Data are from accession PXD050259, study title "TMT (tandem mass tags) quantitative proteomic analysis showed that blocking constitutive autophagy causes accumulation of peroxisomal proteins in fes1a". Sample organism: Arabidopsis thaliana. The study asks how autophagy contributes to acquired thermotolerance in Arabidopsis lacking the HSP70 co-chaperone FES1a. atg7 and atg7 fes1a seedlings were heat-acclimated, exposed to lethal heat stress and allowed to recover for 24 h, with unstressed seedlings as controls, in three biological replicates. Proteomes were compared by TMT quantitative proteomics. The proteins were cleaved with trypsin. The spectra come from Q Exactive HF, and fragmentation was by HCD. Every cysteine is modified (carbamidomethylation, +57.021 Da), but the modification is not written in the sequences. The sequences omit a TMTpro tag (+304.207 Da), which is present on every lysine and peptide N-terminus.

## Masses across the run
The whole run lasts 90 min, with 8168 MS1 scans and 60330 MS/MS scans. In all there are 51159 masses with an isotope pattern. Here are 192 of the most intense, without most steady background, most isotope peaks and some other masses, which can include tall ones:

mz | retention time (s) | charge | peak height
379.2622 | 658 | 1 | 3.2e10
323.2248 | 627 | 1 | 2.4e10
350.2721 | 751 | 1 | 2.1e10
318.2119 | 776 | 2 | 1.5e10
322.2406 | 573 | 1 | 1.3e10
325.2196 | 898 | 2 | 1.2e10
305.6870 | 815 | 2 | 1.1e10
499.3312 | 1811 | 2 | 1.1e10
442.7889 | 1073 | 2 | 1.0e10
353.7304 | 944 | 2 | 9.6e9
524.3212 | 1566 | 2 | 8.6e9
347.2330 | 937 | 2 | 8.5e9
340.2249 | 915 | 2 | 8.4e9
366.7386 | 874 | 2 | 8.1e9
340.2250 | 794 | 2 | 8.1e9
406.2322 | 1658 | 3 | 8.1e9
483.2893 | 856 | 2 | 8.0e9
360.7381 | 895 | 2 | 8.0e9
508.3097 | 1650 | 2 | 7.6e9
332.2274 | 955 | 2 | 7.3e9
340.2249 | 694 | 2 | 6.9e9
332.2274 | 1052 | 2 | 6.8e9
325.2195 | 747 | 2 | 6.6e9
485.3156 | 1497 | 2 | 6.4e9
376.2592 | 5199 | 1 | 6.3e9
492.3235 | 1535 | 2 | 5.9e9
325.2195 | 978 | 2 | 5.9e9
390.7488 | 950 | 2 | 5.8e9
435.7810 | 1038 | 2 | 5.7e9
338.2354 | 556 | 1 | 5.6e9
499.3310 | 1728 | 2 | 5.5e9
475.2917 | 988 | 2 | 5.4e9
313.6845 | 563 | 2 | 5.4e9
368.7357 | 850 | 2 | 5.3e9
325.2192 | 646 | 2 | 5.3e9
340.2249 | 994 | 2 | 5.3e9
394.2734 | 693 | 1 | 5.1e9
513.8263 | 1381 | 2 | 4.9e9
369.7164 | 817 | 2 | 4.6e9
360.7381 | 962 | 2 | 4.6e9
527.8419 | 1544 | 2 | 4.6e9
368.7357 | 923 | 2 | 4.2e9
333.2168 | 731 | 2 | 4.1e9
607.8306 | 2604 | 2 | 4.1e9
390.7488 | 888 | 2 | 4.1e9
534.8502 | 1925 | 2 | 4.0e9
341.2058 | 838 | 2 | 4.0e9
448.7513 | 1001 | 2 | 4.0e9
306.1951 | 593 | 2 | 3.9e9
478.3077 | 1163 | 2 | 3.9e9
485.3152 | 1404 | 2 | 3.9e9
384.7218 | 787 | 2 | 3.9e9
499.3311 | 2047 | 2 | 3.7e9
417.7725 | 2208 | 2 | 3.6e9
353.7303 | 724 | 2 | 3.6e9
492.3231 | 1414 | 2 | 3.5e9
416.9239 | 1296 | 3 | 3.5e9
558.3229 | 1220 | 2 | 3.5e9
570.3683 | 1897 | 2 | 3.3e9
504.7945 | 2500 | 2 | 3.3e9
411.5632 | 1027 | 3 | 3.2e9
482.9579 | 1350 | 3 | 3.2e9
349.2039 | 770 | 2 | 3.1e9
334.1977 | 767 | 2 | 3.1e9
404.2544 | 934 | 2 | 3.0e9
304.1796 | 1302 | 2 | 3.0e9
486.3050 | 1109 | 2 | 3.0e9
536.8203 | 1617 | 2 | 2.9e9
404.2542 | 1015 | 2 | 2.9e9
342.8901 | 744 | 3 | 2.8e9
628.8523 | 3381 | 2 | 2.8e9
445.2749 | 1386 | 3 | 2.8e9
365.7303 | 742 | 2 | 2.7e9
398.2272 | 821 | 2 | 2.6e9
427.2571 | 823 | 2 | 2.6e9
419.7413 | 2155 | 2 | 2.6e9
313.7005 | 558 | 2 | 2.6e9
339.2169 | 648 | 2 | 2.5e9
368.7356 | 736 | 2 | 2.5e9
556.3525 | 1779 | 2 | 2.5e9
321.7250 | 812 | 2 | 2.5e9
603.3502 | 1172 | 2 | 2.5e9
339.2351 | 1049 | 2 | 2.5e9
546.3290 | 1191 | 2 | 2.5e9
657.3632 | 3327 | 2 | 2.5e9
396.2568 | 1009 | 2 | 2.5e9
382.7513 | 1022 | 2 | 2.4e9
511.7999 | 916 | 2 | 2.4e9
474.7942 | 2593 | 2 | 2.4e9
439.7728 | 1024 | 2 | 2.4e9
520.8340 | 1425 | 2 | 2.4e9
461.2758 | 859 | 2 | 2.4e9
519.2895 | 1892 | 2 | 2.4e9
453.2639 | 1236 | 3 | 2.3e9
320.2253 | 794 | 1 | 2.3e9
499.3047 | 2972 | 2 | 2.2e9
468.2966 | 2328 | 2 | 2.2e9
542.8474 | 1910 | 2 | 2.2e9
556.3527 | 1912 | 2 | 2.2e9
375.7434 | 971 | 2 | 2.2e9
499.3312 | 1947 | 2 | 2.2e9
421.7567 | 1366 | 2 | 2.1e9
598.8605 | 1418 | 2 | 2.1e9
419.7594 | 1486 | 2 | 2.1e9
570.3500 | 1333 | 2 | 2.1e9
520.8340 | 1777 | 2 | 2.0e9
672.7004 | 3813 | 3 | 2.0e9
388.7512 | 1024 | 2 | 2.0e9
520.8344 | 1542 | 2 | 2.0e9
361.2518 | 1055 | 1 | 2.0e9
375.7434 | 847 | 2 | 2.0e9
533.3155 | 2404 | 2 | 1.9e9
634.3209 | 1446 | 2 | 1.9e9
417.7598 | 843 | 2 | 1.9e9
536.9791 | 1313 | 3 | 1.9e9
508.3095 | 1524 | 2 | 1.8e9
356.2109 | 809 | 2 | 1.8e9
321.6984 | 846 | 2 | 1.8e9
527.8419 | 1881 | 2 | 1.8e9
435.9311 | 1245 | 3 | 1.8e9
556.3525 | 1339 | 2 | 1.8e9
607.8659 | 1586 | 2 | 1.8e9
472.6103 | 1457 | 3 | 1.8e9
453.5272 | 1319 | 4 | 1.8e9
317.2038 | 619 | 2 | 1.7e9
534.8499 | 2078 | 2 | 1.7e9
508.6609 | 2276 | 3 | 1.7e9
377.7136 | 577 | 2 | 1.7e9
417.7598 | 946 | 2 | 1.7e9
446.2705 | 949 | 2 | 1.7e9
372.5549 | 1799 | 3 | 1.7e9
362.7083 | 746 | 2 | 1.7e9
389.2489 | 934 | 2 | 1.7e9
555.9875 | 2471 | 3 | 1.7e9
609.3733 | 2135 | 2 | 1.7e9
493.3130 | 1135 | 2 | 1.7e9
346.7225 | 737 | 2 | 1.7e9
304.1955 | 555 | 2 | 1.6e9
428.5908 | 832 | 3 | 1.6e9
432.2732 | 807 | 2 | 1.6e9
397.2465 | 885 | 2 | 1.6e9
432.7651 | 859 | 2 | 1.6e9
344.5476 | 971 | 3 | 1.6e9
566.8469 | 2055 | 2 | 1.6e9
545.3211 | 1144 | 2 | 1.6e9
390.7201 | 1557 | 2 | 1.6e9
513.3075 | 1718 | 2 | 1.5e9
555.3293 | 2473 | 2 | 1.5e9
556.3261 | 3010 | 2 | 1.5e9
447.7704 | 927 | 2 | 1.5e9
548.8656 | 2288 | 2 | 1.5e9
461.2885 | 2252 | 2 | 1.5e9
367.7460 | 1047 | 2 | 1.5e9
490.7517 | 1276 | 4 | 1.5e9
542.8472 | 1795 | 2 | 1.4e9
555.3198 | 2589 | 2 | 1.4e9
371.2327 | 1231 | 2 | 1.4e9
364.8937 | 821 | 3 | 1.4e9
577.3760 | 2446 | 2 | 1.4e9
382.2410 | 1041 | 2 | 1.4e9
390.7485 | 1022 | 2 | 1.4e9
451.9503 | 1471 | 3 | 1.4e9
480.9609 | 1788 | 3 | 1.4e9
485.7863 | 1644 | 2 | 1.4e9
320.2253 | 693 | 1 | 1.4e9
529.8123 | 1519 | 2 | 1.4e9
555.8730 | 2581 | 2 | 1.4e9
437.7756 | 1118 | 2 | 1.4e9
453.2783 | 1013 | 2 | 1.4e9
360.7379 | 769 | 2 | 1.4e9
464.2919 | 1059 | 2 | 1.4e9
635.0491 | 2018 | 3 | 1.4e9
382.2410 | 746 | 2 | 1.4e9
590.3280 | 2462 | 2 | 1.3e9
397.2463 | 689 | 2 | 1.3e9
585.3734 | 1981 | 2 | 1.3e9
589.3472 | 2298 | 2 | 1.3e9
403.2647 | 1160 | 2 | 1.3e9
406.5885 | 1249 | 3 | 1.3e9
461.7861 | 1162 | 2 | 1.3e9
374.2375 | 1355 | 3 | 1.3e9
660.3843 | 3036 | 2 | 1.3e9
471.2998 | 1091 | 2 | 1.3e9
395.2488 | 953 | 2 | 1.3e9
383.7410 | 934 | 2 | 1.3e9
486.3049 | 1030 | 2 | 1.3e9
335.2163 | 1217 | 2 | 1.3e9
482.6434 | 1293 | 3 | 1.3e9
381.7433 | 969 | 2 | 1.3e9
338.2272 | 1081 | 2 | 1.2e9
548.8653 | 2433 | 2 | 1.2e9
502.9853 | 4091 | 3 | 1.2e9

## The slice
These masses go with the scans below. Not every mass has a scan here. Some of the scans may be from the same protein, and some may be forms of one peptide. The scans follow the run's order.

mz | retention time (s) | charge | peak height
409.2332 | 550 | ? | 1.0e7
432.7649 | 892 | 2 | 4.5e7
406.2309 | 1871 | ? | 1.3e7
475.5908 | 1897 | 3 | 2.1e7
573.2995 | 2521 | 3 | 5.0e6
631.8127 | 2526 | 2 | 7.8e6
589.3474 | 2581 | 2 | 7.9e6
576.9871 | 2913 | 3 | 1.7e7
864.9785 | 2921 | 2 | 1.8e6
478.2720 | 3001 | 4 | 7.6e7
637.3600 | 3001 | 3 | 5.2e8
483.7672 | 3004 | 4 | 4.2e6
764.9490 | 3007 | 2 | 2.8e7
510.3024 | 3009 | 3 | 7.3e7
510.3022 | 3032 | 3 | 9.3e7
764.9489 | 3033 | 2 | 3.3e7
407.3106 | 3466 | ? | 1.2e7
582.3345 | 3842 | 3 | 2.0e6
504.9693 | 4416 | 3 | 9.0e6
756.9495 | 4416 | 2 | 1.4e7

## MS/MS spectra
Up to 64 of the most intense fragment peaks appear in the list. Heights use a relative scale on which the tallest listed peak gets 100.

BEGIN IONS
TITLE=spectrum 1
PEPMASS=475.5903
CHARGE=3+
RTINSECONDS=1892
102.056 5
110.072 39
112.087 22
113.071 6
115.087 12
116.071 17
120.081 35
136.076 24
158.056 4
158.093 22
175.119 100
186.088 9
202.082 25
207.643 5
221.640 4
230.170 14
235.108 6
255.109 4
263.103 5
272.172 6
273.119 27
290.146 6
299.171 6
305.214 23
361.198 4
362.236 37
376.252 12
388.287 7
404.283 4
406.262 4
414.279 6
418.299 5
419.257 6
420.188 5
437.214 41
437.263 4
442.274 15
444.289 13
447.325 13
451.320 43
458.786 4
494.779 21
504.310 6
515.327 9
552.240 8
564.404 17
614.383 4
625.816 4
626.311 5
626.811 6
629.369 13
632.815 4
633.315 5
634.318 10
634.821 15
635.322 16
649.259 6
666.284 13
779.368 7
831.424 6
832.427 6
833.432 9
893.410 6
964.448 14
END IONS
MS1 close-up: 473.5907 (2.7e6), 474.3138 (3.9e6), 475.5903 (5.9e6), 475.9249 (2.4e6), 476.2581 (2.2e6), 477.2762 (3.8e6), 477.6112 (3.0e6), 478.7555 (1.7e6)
Fragment ions:
* 175.119 = y1
* 437.214 = y3
* 120.081 = Imm-F
* 273.119 = y2-NH3
* 305.214 = tag ion
* 112.087 = Imm-R-NH3
* 158.093 = y1-NH3
* 494.779 = b6^2
* 964.448 = y8
* 666.284 = y5
* 629.369 = b3-NH3
* 515.327 = b2-NH3
* 552.240 = y4
* 779.368 = y6
* 893.410 = y7
* 649.259 = y5-NH3
* 290.146 = y2
* 299.171 = internal-ANL
* 420.188 = y3-NH3
* 437.263 = b5^2
Peptide: RANLNDFDR
P(correct): 99%

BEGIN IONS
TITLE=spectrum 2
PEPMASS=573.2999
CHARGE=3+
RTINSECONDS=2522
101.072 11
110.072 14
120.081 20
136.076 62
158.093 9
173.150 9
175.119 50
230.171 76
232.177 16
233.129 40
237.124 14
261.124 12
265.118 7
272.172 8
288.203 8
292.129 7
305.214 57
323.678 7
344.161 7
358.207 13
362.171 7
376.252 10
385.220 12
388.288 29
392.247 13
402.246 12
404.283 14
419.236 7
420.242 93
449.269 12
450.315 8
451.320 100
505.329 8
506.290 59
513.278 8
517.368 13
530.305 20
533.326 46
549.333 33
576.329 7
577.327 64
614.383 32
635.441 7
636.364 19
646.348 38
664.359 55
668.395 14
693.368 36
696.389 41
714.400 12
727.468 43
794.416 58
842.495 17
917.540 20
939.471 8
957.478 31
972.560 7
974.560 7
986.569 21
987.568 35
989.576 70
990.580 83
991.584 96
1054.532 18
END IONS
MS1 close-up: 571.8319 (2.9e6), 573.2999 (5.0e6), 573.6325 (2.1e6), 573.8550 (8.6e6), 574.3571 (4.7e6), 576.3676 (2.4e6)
Fragment ions:
* 577.327 = b4
* 136.076 = Imm-Y
* 506.290 = b3
* 794.416 = y6
* 305.214 = tag ion
* 664.359 = b5
* 175.119 = y1
* 646.348 = b5-H2O
* 693.368 = y5
* 549.333 = a4
* 957.478 = y7
* 530.305 = y4
* 636.364 = a5
* 1054.532 = y8
* 392.247 = b1
* 385.220 = y3-NH3
* 449.269 = b2
* 402.246 = y3
* 101.072 = Imm-Q
* 158.093 = y1-NH3
* 288.203 = y2
* 513.278 = y4-NH3
* 939.471 = y7-H2O
* 362.171 = internal-PYT
* 344.161 = internal-PYT-H2O
Peptide: SGGASPYTYQNLR
P(correct): 99%

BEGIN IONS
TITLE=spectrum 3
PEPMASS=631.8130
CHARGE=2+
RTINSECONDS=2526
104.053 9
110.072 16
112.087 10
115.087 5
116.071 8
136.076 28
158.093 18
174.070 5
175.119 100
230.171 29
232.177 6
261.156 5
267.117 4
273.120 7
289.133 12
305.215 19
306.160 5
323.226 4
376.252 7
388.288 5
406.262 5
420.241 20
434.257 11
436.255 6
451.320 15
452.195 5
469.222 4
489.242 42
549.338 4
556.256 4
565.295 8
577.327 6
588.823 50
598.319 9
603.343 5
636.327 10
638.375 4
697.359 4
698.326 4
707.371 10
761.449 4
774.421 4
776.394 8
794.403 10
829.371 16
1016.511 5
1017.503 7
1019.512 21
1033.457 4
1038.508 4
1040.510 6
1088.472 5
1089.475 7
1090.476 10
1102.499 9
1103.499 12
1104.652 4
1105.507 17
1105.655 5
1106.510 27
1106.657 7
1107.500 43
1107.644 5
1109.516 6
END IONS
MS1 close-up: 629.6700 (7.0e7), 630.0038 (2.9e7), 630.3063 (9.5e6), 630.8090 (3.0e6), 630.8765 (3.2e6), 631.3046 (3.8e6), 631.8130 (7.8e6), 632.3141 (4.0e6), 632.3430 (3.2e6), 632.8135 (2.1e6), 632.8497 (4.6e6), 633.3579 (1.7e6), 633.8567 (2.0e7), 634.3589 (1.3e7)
Fragment ions:
* 175.119 = y1
* 136.076 = Imm-Y
* 305.215 = tag ion
* 158.093 = y1-NH3
* 829.371 = y7
* 289.133 = y2-NH3
* 434.257 = b1
* 794.403 = b5
* 707.371 = b4
* 112.087 = Imm-R-NH3
* 636.327 = b3
* 104.053 = Imm-M
* 565.295 = b2
* 776.394 = b5-H2O
* 406.262 = a1
* 306.160 = y2
* 452.195 = y3-NH3
* 556.256 = y4
* 698.326 = y6
* 469.222 = y3
Peptide: EMAASYMR
P(correct): 99%

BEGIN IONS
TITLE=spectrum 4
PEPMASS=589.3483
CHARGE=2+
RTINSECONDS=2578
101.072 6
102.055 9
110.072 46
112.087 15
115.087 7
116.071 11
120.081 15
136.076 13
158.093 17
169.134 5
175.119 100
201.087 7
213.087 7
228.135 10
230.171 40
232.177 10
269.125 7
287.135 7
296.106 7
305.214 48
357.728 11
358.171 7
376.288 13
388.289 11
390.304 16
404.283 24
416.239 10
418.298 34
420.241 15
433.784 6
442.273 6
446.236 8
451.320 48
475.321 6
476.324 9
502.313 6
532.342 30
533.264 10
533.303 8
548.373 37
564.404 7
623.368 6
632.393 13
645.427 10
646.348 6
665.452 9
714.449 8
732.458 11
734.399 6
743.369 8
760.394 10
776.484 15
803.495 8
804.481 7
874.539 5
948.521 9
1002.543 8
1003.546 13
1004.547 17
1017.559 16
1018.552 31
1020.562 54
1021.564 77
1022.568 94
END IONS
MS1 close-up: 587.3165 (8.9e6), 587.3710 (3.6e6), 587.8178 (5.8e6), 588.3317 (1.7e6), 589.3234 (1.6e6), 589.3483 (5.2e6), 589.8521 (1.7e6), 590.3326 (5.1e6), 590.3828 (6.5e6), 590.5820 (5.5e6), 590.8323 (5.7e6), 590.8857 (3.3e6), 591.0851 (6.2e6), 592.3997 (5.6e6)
Fragment ions:
* 175.119 = y1
* 305.214 = tag ion
* 418.298 = b1
* 532.342 = b2
* 158.093 = y1-NH3
* 390.304 = a1
* 112.087 = Imm-R-NH3
* 732.458 = b4
* 645.427 = b3
* 760.394 = y7
* 533.264 = y5
* 102.055 = Imm-E
* 714.449 = b4-H2O
* 446.236 = y4
* 803.495 = b5
* 743.369 = y7-NH3
* 358.171 = y3-NH3
* 287.135 = y2-NH3
* 646.348 = y6
* 874.539 = b6
Peptide: LNISAAER
P(correct): 99%

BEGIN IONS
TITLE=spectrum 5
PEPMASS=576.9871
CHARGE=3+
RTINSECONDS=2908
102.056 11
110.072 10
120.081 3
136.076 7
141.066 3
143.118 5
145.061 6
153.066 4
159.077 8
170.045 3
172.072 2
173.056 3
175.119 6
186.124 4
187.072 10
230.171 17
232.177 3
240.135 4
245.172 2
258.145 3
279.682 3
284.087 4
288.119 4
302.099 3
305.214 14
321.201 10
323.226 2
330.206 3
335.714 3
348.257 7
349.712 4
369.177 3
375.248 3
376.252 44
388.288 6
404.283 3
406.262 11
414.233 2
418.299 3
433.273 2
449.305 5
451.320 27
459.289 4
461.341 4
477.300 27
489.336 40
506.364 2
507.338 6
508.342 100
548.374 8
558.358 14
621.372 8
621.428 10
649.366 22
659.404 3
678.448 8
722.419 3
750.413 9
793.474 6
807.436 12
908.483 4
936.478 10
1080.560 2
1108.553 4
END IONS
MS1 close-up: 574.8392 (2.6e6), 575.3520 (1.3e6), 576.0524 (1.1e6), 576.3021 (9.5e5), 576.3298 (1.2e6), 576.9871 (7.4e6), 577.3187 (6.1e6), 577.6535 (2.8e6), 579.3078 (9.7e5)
Fragment ions:
* 508.342 = y2
* 376.252 = b1
* 489.336 = b2
* 451.320 = y1
* 649.366 = b3
* 305.214 = tag ion
* 807.436 = b5
* 102.056 = Imm-E
* 936.478 = b6
* 621.428 = y3
* 187.072 = internal-GE
* 750.413 = b4
* 159.077 = internal-TG
* 621.372 = a3
* 678.448 = y4
* 348.257 = a1
* 793.474 = y5
* 145.061 = internal-N(deam)G-CO
* 284.087 = internal-GEN(deam)-H2O
* 908.483 = a6
* 461.341 = a2
* 288.119 = internal-TGE
* 722.419 = a4
* 302.099 = internal-GEN(deam)
* 173.056 = internal-N(deam)G
* 141.066 = internal-TG-H2O
Peptide: ALCTGEN(deam)GIGK
P(correct): 90%

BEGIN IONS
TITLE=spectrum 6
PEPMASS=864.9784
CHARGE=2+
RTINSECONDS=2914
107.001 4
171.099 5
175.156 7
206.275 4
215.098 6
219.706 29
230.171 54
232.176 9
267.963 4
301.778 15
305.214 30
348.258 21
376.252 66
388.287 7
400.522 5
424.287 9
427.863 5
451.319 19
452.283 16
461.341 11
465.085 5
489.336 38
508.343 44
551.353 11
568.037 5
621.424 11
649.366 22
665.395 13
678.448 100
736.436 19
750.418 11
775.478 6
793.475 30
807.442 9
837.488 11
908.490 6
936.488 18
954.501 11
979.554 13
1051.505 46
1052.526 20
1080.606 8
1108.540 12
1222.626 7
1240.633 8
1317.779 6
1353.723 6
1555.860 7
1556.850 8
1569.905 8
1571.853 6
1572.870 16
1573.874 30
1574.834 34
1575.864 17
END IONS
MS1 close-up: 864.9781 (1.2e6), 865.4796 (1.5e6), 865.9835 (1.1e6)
The same neutral mass as scan 5, in a different charge state and at about the same time. The peaks in common include that scan's b4, b5, b6, y1, y2, y3, y4 and y5.
Fragment ions:
* 678.448 = y4
* 376.252 = b1
* 1051.505 = b7
* 508.343 = y2
* 489.336 = b2
* 793.475 = y5
* 305.214 = tag ion
* 649.366 = b3
* 348.258 = a1
* 451.319 = y1
* 936.488 = b6
* 979.554 = y7
* 1108.540 = b8
* 750.418 = b4
* 461.341 = a2
* 621.424 = y3
* 807.442 = b5
* 1080.606 = y8
* 1240.633 = y9
* 1222.626 = y9-H2O
* 908.490 = a6
* 1353.723 = y10
Peptide: ALCTGEN(deam)GIGK
P(correct): 99%

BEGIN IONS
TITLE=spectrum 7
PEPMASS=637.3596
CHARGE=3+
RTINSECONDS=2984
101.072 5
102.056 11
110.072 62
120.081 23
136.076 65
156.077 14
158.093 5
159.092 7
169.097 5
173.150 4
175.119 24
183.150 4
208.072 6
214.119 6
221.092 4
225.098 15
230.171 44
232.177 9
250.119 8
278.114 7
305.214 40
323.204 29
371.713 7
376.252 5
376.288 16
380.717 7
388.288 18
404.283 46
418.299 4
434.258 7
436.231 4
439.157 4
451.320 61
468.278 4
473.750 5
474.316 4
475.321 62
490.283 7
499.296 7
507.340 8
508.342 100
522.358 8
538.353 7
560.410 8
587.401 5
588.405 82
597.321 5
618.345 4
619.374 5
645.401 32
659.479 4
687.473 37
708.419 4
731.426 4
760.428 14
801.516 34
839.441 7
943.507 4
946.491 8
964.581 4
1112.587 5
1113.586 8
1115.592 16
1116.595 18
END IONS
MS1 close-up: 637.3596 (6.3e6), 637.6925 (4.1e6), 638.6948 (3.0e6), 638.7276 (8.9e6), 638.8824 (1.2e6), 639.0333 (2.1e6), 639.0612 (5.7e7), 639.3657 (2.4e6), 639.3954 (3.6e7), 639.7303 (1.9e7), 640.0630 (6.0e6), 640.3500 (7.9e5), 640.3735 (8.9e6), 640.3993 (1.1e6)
Fragment ions:
* 508.342 = y2
* 588.405 = b3
* 136.076 = Imm-Y
* 110.072 = Imm-H
* 475.321 = b2
* 451.320 = y1
* 404.283 = b1
* 305.214 = tag ion
* 687.473 = b4
* 801.516 = b5
* 645.401 = y3
* 323.204 = y3^2
* 376.288 = a1
* 760.428 = y4
* 102.056 = Imm-E
* 946.491 = y6
* 560.410 = a3
* 250.119 = internal-NY-CO
* 371.713 = y4-H2O^2
* 380.717 = y4^2
* 278.114 = internal-NY
* 214.119 = internal-VN
* 473.750 = y6^2
* 964.581 = b6
* 439.157 = internal-GEDH
* 659.479 = a4
* 436.231 = y5-H2O^2
* 221.092 = internal-YG
Peptide: VALVNYGEDHGK
P(correct): 99%

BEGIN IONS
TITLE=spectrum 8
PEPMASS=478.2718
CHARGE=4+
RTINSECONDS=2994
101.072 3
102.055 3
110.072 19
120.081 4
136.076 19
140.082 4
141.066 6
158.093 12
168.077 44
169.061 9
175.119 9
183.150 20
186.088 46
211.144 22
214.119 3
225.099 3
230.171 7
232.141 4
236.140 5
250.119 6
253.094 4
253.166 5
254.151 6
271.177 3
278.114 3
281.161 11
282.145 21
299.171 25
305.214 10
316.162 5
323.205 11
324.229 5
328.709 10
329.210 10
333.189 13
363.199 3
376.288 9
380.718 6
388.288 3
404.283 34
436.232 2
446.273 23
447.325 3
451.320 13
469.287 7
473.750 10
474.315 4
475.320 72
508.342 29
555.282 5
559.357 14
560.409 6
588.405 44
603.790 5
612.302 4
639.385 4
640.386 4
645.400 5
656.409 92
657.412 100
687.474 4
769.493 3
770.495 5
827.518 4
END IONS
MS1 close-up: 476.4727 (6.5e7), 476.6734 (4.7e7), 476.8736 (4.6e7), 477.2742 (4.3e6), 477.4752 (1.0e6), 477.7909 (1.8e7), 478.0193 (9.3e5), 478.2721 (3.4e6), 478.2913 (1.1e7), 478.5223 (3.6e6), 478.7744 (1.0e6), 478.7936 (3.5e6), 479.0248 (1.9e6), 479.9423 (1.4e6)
Same neutral mass as scan 7, at another charge and at about the same time. The peaks in common include that scan's b3, b4, y1, y2, y3, y3^2, y4^2 and y6^2.
Fragment ions:
* 475.320 = b2
* 588.405 = b3
* 404.283 = b1
* 508.342 = y2
* 110.072 = Imm-H
* 136.076 = Imm-Y
* 451.320 = y1
* 323.205 = y3^2
* 305.214 = tag ion
* 473.750 = y6^2
* 376.288 = a1
* 560.409 = a3
* 254.151 = y4^3
* 380.718 = y4^2
* 645.400 = y3
* 555.282 = y7^2
* 603.790 = y8-NH3^2
* 612.302 = y8^2
* 687.474 = b4
* 102.055 = Imm-E
* 447.325 = a2
* 436.232 = y5-H2O^2
Peptide: VALVNYGEDHGK
P(correct): 99%

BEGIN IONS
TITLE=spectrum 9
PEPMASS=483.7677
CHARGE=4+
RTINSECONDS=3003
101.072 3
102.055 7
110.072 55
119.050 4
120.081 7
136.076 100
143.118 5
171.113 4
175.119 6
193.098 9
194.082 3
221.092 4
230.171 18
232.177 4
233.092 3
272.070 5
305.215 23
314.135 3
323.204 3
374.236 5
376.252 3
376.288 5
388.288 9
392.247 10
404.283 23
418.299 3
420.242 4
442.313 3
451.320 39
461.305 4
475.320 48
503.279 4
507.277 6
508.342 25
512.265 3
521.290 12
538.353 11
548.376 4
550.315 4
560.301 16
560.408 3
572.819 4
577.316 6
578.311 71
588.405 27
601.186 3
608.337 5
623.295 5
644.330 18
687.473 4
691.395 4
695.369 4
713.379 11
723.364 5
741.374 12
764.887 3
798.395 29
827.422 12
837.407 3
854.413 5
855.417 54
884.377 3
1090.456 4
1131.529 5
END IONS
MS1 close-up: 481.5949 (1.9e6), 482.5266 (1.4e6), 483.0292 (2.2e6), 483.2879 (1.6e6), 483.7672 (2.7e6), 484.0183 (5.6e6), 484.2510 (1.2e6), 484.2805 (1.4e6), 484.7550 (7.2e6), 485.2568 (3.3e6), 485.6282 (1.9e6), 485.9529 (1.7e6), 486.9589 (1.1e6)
Against scan 8, this peptide measures about 21.98 Da heavier. Shared peaks include that scan's b1, b2, b3, b4, y1, y2 and y3^2. Moved by the same mass, divided by the ion's charge: scan 8's y8^2 to 623.295.
Fragment ions:
* 136.076 = Imm-Y
* 110.072 = Imm-H
* 475.320 = b2
* 451.320 = y1
* 588.405 = b3
* 508.342 = y2
* 404.283 = b1
* 305.215 = tag ion
* 741.374 = b11^2
* 193.098 = internal-YG-CO
* 623.295 = y8^2
* 376.288 = a1
* 1131.529 = y7
* 687.473 = b4
* 221.092 = internal-YG
* 560.408 = a3
* 764.887 = y11^2
* 323.204 = y3^2
Peptide: VALVNYGEDHGK, carrying a sodium ion in place of a proton (+21.982 Da) at an undetermined site
P(correct): 90%

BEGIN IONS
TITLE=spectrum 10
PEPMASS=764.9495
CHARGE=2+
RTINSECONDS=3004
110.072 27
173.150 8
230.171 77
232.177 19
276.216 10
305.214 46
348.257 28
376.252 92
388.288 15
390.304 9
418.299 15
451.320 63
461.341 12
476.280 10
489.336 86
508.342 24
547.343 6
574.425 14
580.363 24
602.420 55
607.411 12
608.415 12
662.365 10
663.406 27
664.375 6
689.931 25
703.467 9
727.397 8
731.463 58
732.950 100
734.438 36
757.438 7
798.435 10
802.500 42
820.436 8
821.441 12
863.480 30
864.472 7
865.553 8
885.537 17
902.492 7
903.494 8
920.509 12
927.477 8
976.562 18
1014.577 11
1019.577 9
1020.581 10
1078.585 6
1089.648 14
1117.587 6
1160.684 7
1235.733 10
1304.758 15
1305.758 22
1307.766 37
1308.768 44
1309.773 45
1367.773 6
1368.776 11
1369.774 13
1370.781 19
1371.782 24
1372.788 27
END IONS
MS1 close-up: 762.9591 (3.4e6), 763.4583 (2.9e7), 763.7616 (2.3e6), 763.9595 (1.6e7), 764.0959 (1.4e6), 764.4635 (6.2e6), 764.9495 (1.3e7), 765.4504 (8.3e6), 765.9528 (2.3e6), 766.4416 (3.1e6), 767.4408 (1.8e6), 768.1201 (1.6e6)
Fragment ions:
* 732.950 = precursor-CH4SO^2
* 376.252 = b1
* 489.336 = b2
* 451.320 = y1
* 731.463 = b4
* 602.420 = b3
* 305.214 = tag ion
* 802.500 = b5
* 734.438 = y4-CH4SO
* 863.480 = y5-CH4SO
* 348.257 = a1
* 580.363 = y2
* 976.562 = y6-CH4SO
* 885.537 = b6-CH4SO
* 1089.648 = y7-CH4SO
* 574.425 = a3
* 461.341 = a2
* 1014.577 = b7-CH4SO
* 798.435 = y4
* 703.467 = a4
* 927.477 = y5
* 727.397 = y3
* 1078.585 = b7
Peptide: ALIEAM(ox)EK
P(correct): 99%

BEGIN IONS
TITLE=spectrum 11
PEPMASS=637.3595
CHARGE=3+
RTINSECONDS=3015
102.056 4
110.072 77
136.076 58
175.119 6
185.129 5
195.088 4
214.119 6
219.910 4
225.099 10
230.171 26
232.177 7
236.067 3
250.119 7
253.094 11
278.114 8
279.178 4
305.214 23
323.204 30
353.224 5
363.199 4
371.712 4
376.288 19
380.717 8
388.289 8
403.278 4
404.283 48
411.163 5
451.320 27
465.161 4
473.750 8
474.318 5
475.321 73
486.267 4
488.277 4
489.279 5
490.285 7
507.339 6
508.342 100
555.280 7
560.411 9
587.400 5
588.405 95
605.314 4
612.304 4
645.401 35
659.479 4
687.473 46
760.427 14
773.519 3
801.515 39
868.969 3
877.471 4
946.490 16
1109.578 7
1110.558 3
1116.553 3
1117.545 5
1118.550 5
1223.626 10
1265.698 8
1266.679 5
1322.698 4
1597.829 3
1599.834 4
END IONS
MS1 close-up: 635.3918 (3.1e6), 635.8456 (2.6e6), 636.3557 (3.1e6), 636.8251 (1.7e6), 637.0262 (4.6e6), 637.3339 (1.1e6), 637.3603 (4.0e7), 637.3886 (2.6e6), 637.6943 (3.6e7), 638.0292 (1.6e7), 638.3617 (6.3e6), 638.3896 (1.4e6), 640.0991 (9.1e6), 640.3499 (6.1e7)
The same precursor as scan 7. Shared peaks include scan 7's y1, y2, y3, y3^2, y4, y4^2, y6 and y6^2.
Fragment ions:
* 508.342 = y2
* 588.405 = b3
* 110.072 = Imm-H
* 475.321 = b2
* 136.076 = Imm-Y
* 404.283 = b1
* 687.473 = b4
* 801.515 = b5
* 645.401 = y3
* 323.204 = y3^2
* 451.320 = y1
* 305.214 = tag ion
* 376.288 = a1
* 946.490 = y6
* 760.427 = y4
* 253.094 = internal-DH
* 225.099 = internal-DH-CO
* 560.411 = a3
* 380.717 = y4^2
* 473.750 = y6^2
* 278.114 = internal-NY
* 250.119 = internal-NY-CO
* 555.280 = y7^2
* 214.119 = internal-VN
* 185.129 = internal-AL
* 659.479 = a4
* 612.304 = y8^2
* 102.056 = Imm-E
* 465.161 = internal-YGED
* 195.088 = internal-HG
* 371.712 = y4-H2O^2
* 773.519 = a5
Peptide: VALVNYGEDHGK
P(correct): 99%

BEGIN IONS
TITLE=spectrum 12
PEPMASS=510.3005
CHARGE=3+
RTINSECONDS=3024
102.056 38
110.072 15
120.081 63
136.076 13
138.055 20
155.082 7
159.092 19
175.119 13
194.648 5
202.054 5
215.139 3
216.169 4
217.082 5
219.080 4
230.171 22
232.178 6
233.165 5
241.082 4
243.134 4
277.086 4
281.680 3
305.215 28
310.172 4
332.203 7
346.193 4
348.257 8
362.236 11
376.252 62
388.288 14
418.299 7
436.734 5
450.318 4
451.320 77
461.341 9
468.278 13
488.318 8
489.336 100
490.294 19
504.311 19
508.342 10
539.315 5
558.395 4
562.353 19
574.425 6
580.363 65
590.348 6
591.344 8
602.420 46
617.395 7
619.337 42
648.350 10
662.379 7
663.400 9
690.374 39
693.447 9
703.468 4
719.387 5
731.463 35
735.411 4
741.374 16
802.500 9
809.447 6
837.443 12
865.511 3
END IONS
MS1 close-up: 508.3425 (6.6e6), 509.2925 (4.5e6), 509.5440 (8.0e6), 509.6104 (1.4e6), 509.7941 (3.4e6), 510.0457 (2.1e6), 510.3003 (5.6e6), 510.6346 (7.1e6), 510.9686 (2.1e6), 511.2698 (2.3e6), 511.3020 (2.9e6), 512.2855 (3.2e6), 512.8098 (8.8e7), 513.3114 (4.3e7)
Same neutral mass as scan 10, in a different charge state and at about the same time. The peaks in common include that scan's b1, b2, b3, b4, b5, y1 and y2.
Fragment ions:
* 489.336 = b2
* 451.320 = y1
* 580.363 = y2
* 376.252 = b1
* 602.420 = b3
* 102.056 = Imm-E
* 731.463 = b4
* 305.215 = tag ion
* 562.353 = y2-H2O
* 461.341 = a2
* 663.400 = y3-CH4SO
* 802.500 = b5
* 348.257 = a1
* 574.425 = a3
* 703.468 = a4
* 243.134 = internal-IE
* 277.086 = internal-M(ox)E
* 219.080 = internal-AM(ox)
* 281.680 = y2-H2O^2
* 215.139 = internal-IE-CO
Peptide: ALIEAM(ox)EK
P(correct): 99%

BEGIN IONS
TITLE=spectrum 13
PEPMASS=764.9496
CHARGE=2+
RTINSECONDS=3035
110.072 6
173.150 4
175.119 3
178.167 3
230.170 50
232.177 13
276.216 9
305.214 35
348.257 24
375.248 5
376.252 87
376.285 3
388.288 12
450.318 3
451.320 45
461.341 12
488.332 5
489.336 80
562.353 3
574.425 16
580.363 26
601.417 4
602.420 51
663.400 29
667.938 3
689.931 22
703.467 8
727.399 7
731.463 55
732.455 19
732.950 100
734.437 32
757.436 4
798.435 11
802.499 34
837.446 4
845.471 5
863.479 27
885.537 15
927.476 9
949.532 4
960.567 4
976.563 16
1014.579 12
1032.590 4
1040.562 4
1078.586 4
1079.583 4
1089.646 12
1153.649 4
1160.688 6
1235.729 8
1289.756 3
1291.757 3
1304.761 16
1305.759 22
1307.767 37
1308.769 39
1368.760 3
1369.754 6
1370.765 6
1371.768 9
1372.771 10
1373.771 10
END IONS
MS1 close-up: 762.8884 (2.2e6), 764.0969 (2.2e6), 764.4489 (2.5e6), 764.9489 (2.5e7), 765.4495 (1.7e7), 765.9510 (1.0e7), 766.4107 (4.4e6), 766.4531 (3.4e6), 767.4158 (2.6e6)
The same precursor as scan 10. Shared peaks include that scan's b4, b5, b7, y1, y2, y3, y4 and y5.
Fragment ions:
* 732.950 = precursor-CH4SO^2
* 376.252 = b1
* 489.336 = b2
* 731.463 = b4
* 602.420 = b3
* 451.320 = y1
* 305.214 = tag ion
* 802.499 = b5
* 734.437 = y4-CH4SO
* 663.400 = y3-CH4SO
* 863.479 = y5-CH4SO
* 580.363 = y2
* 348.257 = a1
* 976.563 = y6-CH4SO
* 574.425 = a3
* 885.537 = b6-CH4SO
* 461.341 = a2
* 1089.646 = y7-CH4SO
* 1014.579 = b7-CH4SO
* 798.435 = y4
* 927.476 = y5
* 703.467 = a4
* 727.399 = y3
* 949.532 = b6
* 1153.649 = y7
* 1079.583 = b7 isotope
* 1040.562 = y6
* 1078.586 = b7
* 562.353 = y2-H2O
Peptide: ALIEAM(ox)EK
P(correct): 99%

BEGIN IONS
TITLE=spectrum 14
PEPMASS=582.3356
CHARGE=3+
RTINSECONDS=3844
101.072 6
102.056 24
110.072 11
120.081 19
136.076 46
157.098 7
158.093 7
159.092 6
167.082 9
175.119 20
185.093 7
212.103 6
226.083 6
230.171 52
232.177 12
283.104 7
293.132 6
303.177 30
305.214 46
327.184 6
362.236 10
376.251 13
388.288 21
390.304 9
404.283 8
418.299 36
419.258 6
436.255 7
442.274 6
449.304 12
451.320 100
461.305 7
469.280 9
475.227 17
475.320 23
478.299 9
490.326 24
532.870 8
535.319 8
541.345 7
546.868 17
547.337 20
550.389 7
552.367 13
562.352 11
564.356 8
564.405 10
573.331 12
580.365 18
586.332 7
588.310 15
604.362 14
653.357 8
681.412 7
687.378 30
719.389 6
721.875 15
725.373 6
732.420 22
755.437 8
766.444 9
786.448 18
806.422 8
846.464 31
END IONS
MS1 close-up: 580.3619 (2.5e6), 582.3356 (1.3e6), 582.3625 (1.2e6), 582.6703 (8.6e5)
Fragment ions:
* 305.214 = tag ion
* 418.299 = b1
* 846.464 = b5
* 303.177 = y3
* 687.378 = y7
* 102.056 = Imm-E
* 732.420 = b4
* 547.337 = b2
* 175.119 = y1
* 786.448 = y8
* 475.227 = y5
* 588.310 = y6
* 604.362 = b3
* 390.304 = a1
* 158.093 = y1-NH3
* 101.072 = Imm-Q
Peptide: IEGQNLVVLGDGAR
P(correct): 99%

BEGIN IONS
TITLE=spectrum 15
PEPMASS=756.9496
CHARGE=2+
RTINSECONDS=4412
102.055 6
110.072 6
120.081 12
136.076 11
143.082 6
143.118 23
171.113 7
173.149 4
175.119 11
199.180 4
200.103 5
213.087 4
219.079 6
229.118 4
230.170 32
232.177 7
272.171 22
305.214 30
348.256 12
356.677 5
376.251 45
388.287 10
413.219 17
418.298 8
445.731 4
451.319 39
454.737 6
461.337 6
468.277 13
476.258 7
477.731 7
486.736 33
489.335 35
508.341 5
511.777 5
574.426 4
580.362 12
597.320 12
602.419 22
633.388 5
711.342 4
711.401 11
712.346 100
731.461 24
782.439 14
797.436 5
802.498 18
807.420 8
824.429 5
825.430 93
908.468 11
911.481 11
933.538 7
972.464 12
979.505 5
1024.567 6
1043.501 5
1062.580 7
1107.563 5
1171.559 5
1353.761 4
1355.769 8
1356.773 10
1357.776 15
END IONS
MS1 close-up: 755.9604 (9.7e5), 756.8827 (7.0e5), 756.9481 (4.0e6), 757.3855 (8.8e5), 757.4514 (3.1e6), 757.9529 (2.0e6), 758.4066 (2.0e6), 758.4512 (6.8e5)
Relative to scan 12, this peptide measures about 16.00 Da lighter. Recurring here: that scan's b1, b2, b3, b4, b5, y1 and y2.
Fragment ions:
* 376.251 = b1
* 451.319 = y1
* 489.335 = b2
* 305.214 = tag ion
* 731.461 = b4
* 602.419 = b3
* 802.498 = b5
* 782.439 = y4
* 580.362 = y2
* 348.256 = a1
* 711.401 = y3
* 911.481 = y5
* 933.538 = b6
* 1062.580 = b7
* 1024.567 = y6
* 461.337 = a2
* 102.055 = Imm-E
* 574.426 = a3
Peptide: ALIEAMEK
P(correct): 99%

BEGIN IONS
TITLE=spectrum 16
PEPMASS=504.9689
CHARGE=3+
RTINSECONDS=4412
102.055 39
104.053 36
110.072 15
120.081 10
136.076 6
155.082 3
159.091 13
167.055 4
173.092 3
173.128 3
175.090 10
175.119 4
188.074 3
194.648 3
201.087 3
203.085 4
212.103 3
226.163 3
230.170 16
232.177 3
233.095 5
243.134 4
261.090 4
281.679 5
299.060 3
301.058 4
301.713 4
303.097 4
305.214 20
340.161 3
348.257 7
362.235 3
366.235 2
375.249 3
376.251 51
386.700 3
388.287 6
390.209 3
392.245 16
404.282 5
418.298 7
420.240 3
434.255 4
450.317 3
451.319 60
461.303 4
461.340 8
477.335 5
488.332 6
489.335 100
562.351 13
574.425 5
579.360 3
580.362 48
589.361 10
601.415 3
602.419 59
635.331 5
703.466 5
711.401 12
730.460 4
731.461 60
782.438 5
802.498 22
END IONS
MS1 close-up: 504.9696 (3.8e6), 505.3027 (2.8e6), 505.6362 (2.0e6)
Same neutral mass as scan 15, at another charge and at about the same time. The peaks in common include scan 15's b2, b3, b4, b5, y1, y2, y3 and y4.
Fragment ions:
* 489.335 = b2
* 451.319 = y1
* 731.461 = b4
* 602.419 = b3
* 376.251 = b1
* 580.362 = y2
* 102.055 = Imm-E
* 104.053 = Imm-M
* 802.498 = b5
* 305.214 = tag ion
* 562.351 = y2-H2O
* 711.401 = y3
* 175.090 = internal-AM-CO
* 461.340 = a2
* 348.257 = a1
* 233.095 = internal-ME-CO
* 782.438 = y4
* 574.425 = a3
* 281.679 = y2-H2O^2
* 703.466 = a4
* 261.090 = internal-ME
* 203.085 = internal-AM
* 243.134 = internal-IE
* 226.163 = y1^2
* 173.092 = internal-EA-CO
* 201.087 = internal-EA
Peptide: ALIEAMEK
P(correct): 99%

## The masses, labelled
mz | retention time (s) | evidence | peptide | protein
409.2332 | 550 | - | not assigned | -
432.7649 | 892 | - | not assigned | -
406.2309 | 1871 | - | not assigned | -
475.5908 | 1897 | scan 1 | RANLNDFDR | RPL14B
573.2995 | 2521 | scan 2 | SGGASPYTYQNLR | OTU5
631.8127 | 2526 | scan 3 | EMAASYMR | OTU5
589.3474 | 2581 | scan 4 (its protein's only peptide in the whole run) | LNISAAER | SAC9 (rests on one peptide)
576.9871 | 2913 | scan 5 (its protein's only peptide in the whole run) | ALCTGEN(deam)GIGK | CYP19-3 (rests on one peptide)
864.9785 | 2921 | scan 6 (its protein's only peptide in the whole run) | ALCTGEN(deam)GIGK | CYP19-3 (rests on one peptide)
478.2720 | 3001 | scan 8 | VALVNYGEDHGK | RPL14B
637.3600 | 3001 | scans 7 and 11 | VALVNYGEDHGK | RPL14B
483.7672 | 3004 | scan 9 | VALVNYGEDHGK and a sodium ion in place of a proton (+21.982 Da), position not fixed by the fragments | RPL14B
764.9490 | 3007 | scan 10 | ALIEAM(ox)EK | RPL14B
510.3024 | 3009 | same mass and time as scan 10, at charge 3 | ALIEAM(ox)EK | RPL14B
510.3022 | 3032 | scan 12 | ALIEAM(ox)EK | RPL14B
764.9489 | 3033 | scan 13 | ALIEAM(ox)EK | RPL14B
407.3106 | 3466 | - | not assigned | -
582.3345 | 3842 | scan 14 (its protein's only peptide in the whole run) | IEGQNLVVLGDGAR | NHL2 (rests on one peptide)
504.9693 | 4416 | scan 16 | ALIEAMEK | RPL14B
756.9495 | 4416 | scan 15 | ALIEAMEK | RPL14B

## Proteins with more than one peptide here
- Scans 1, 7, 8, 9, 10, 11, 12, 13, 15 and 16: 3 peptides of Large ribosomal subunit protein eL14y (RPL14B, Q9T043). These scans cover residues 12-23, 70-77 and 99-107 of its 134 residues.
- Scans 2 and 3: 2 peptides of OVARIAN TUMOR DOMAIN-containing deubiquitinating enzyme 5 (OTU5, Q9LYC7). These scans cover residues 205-225 of its 332 residues.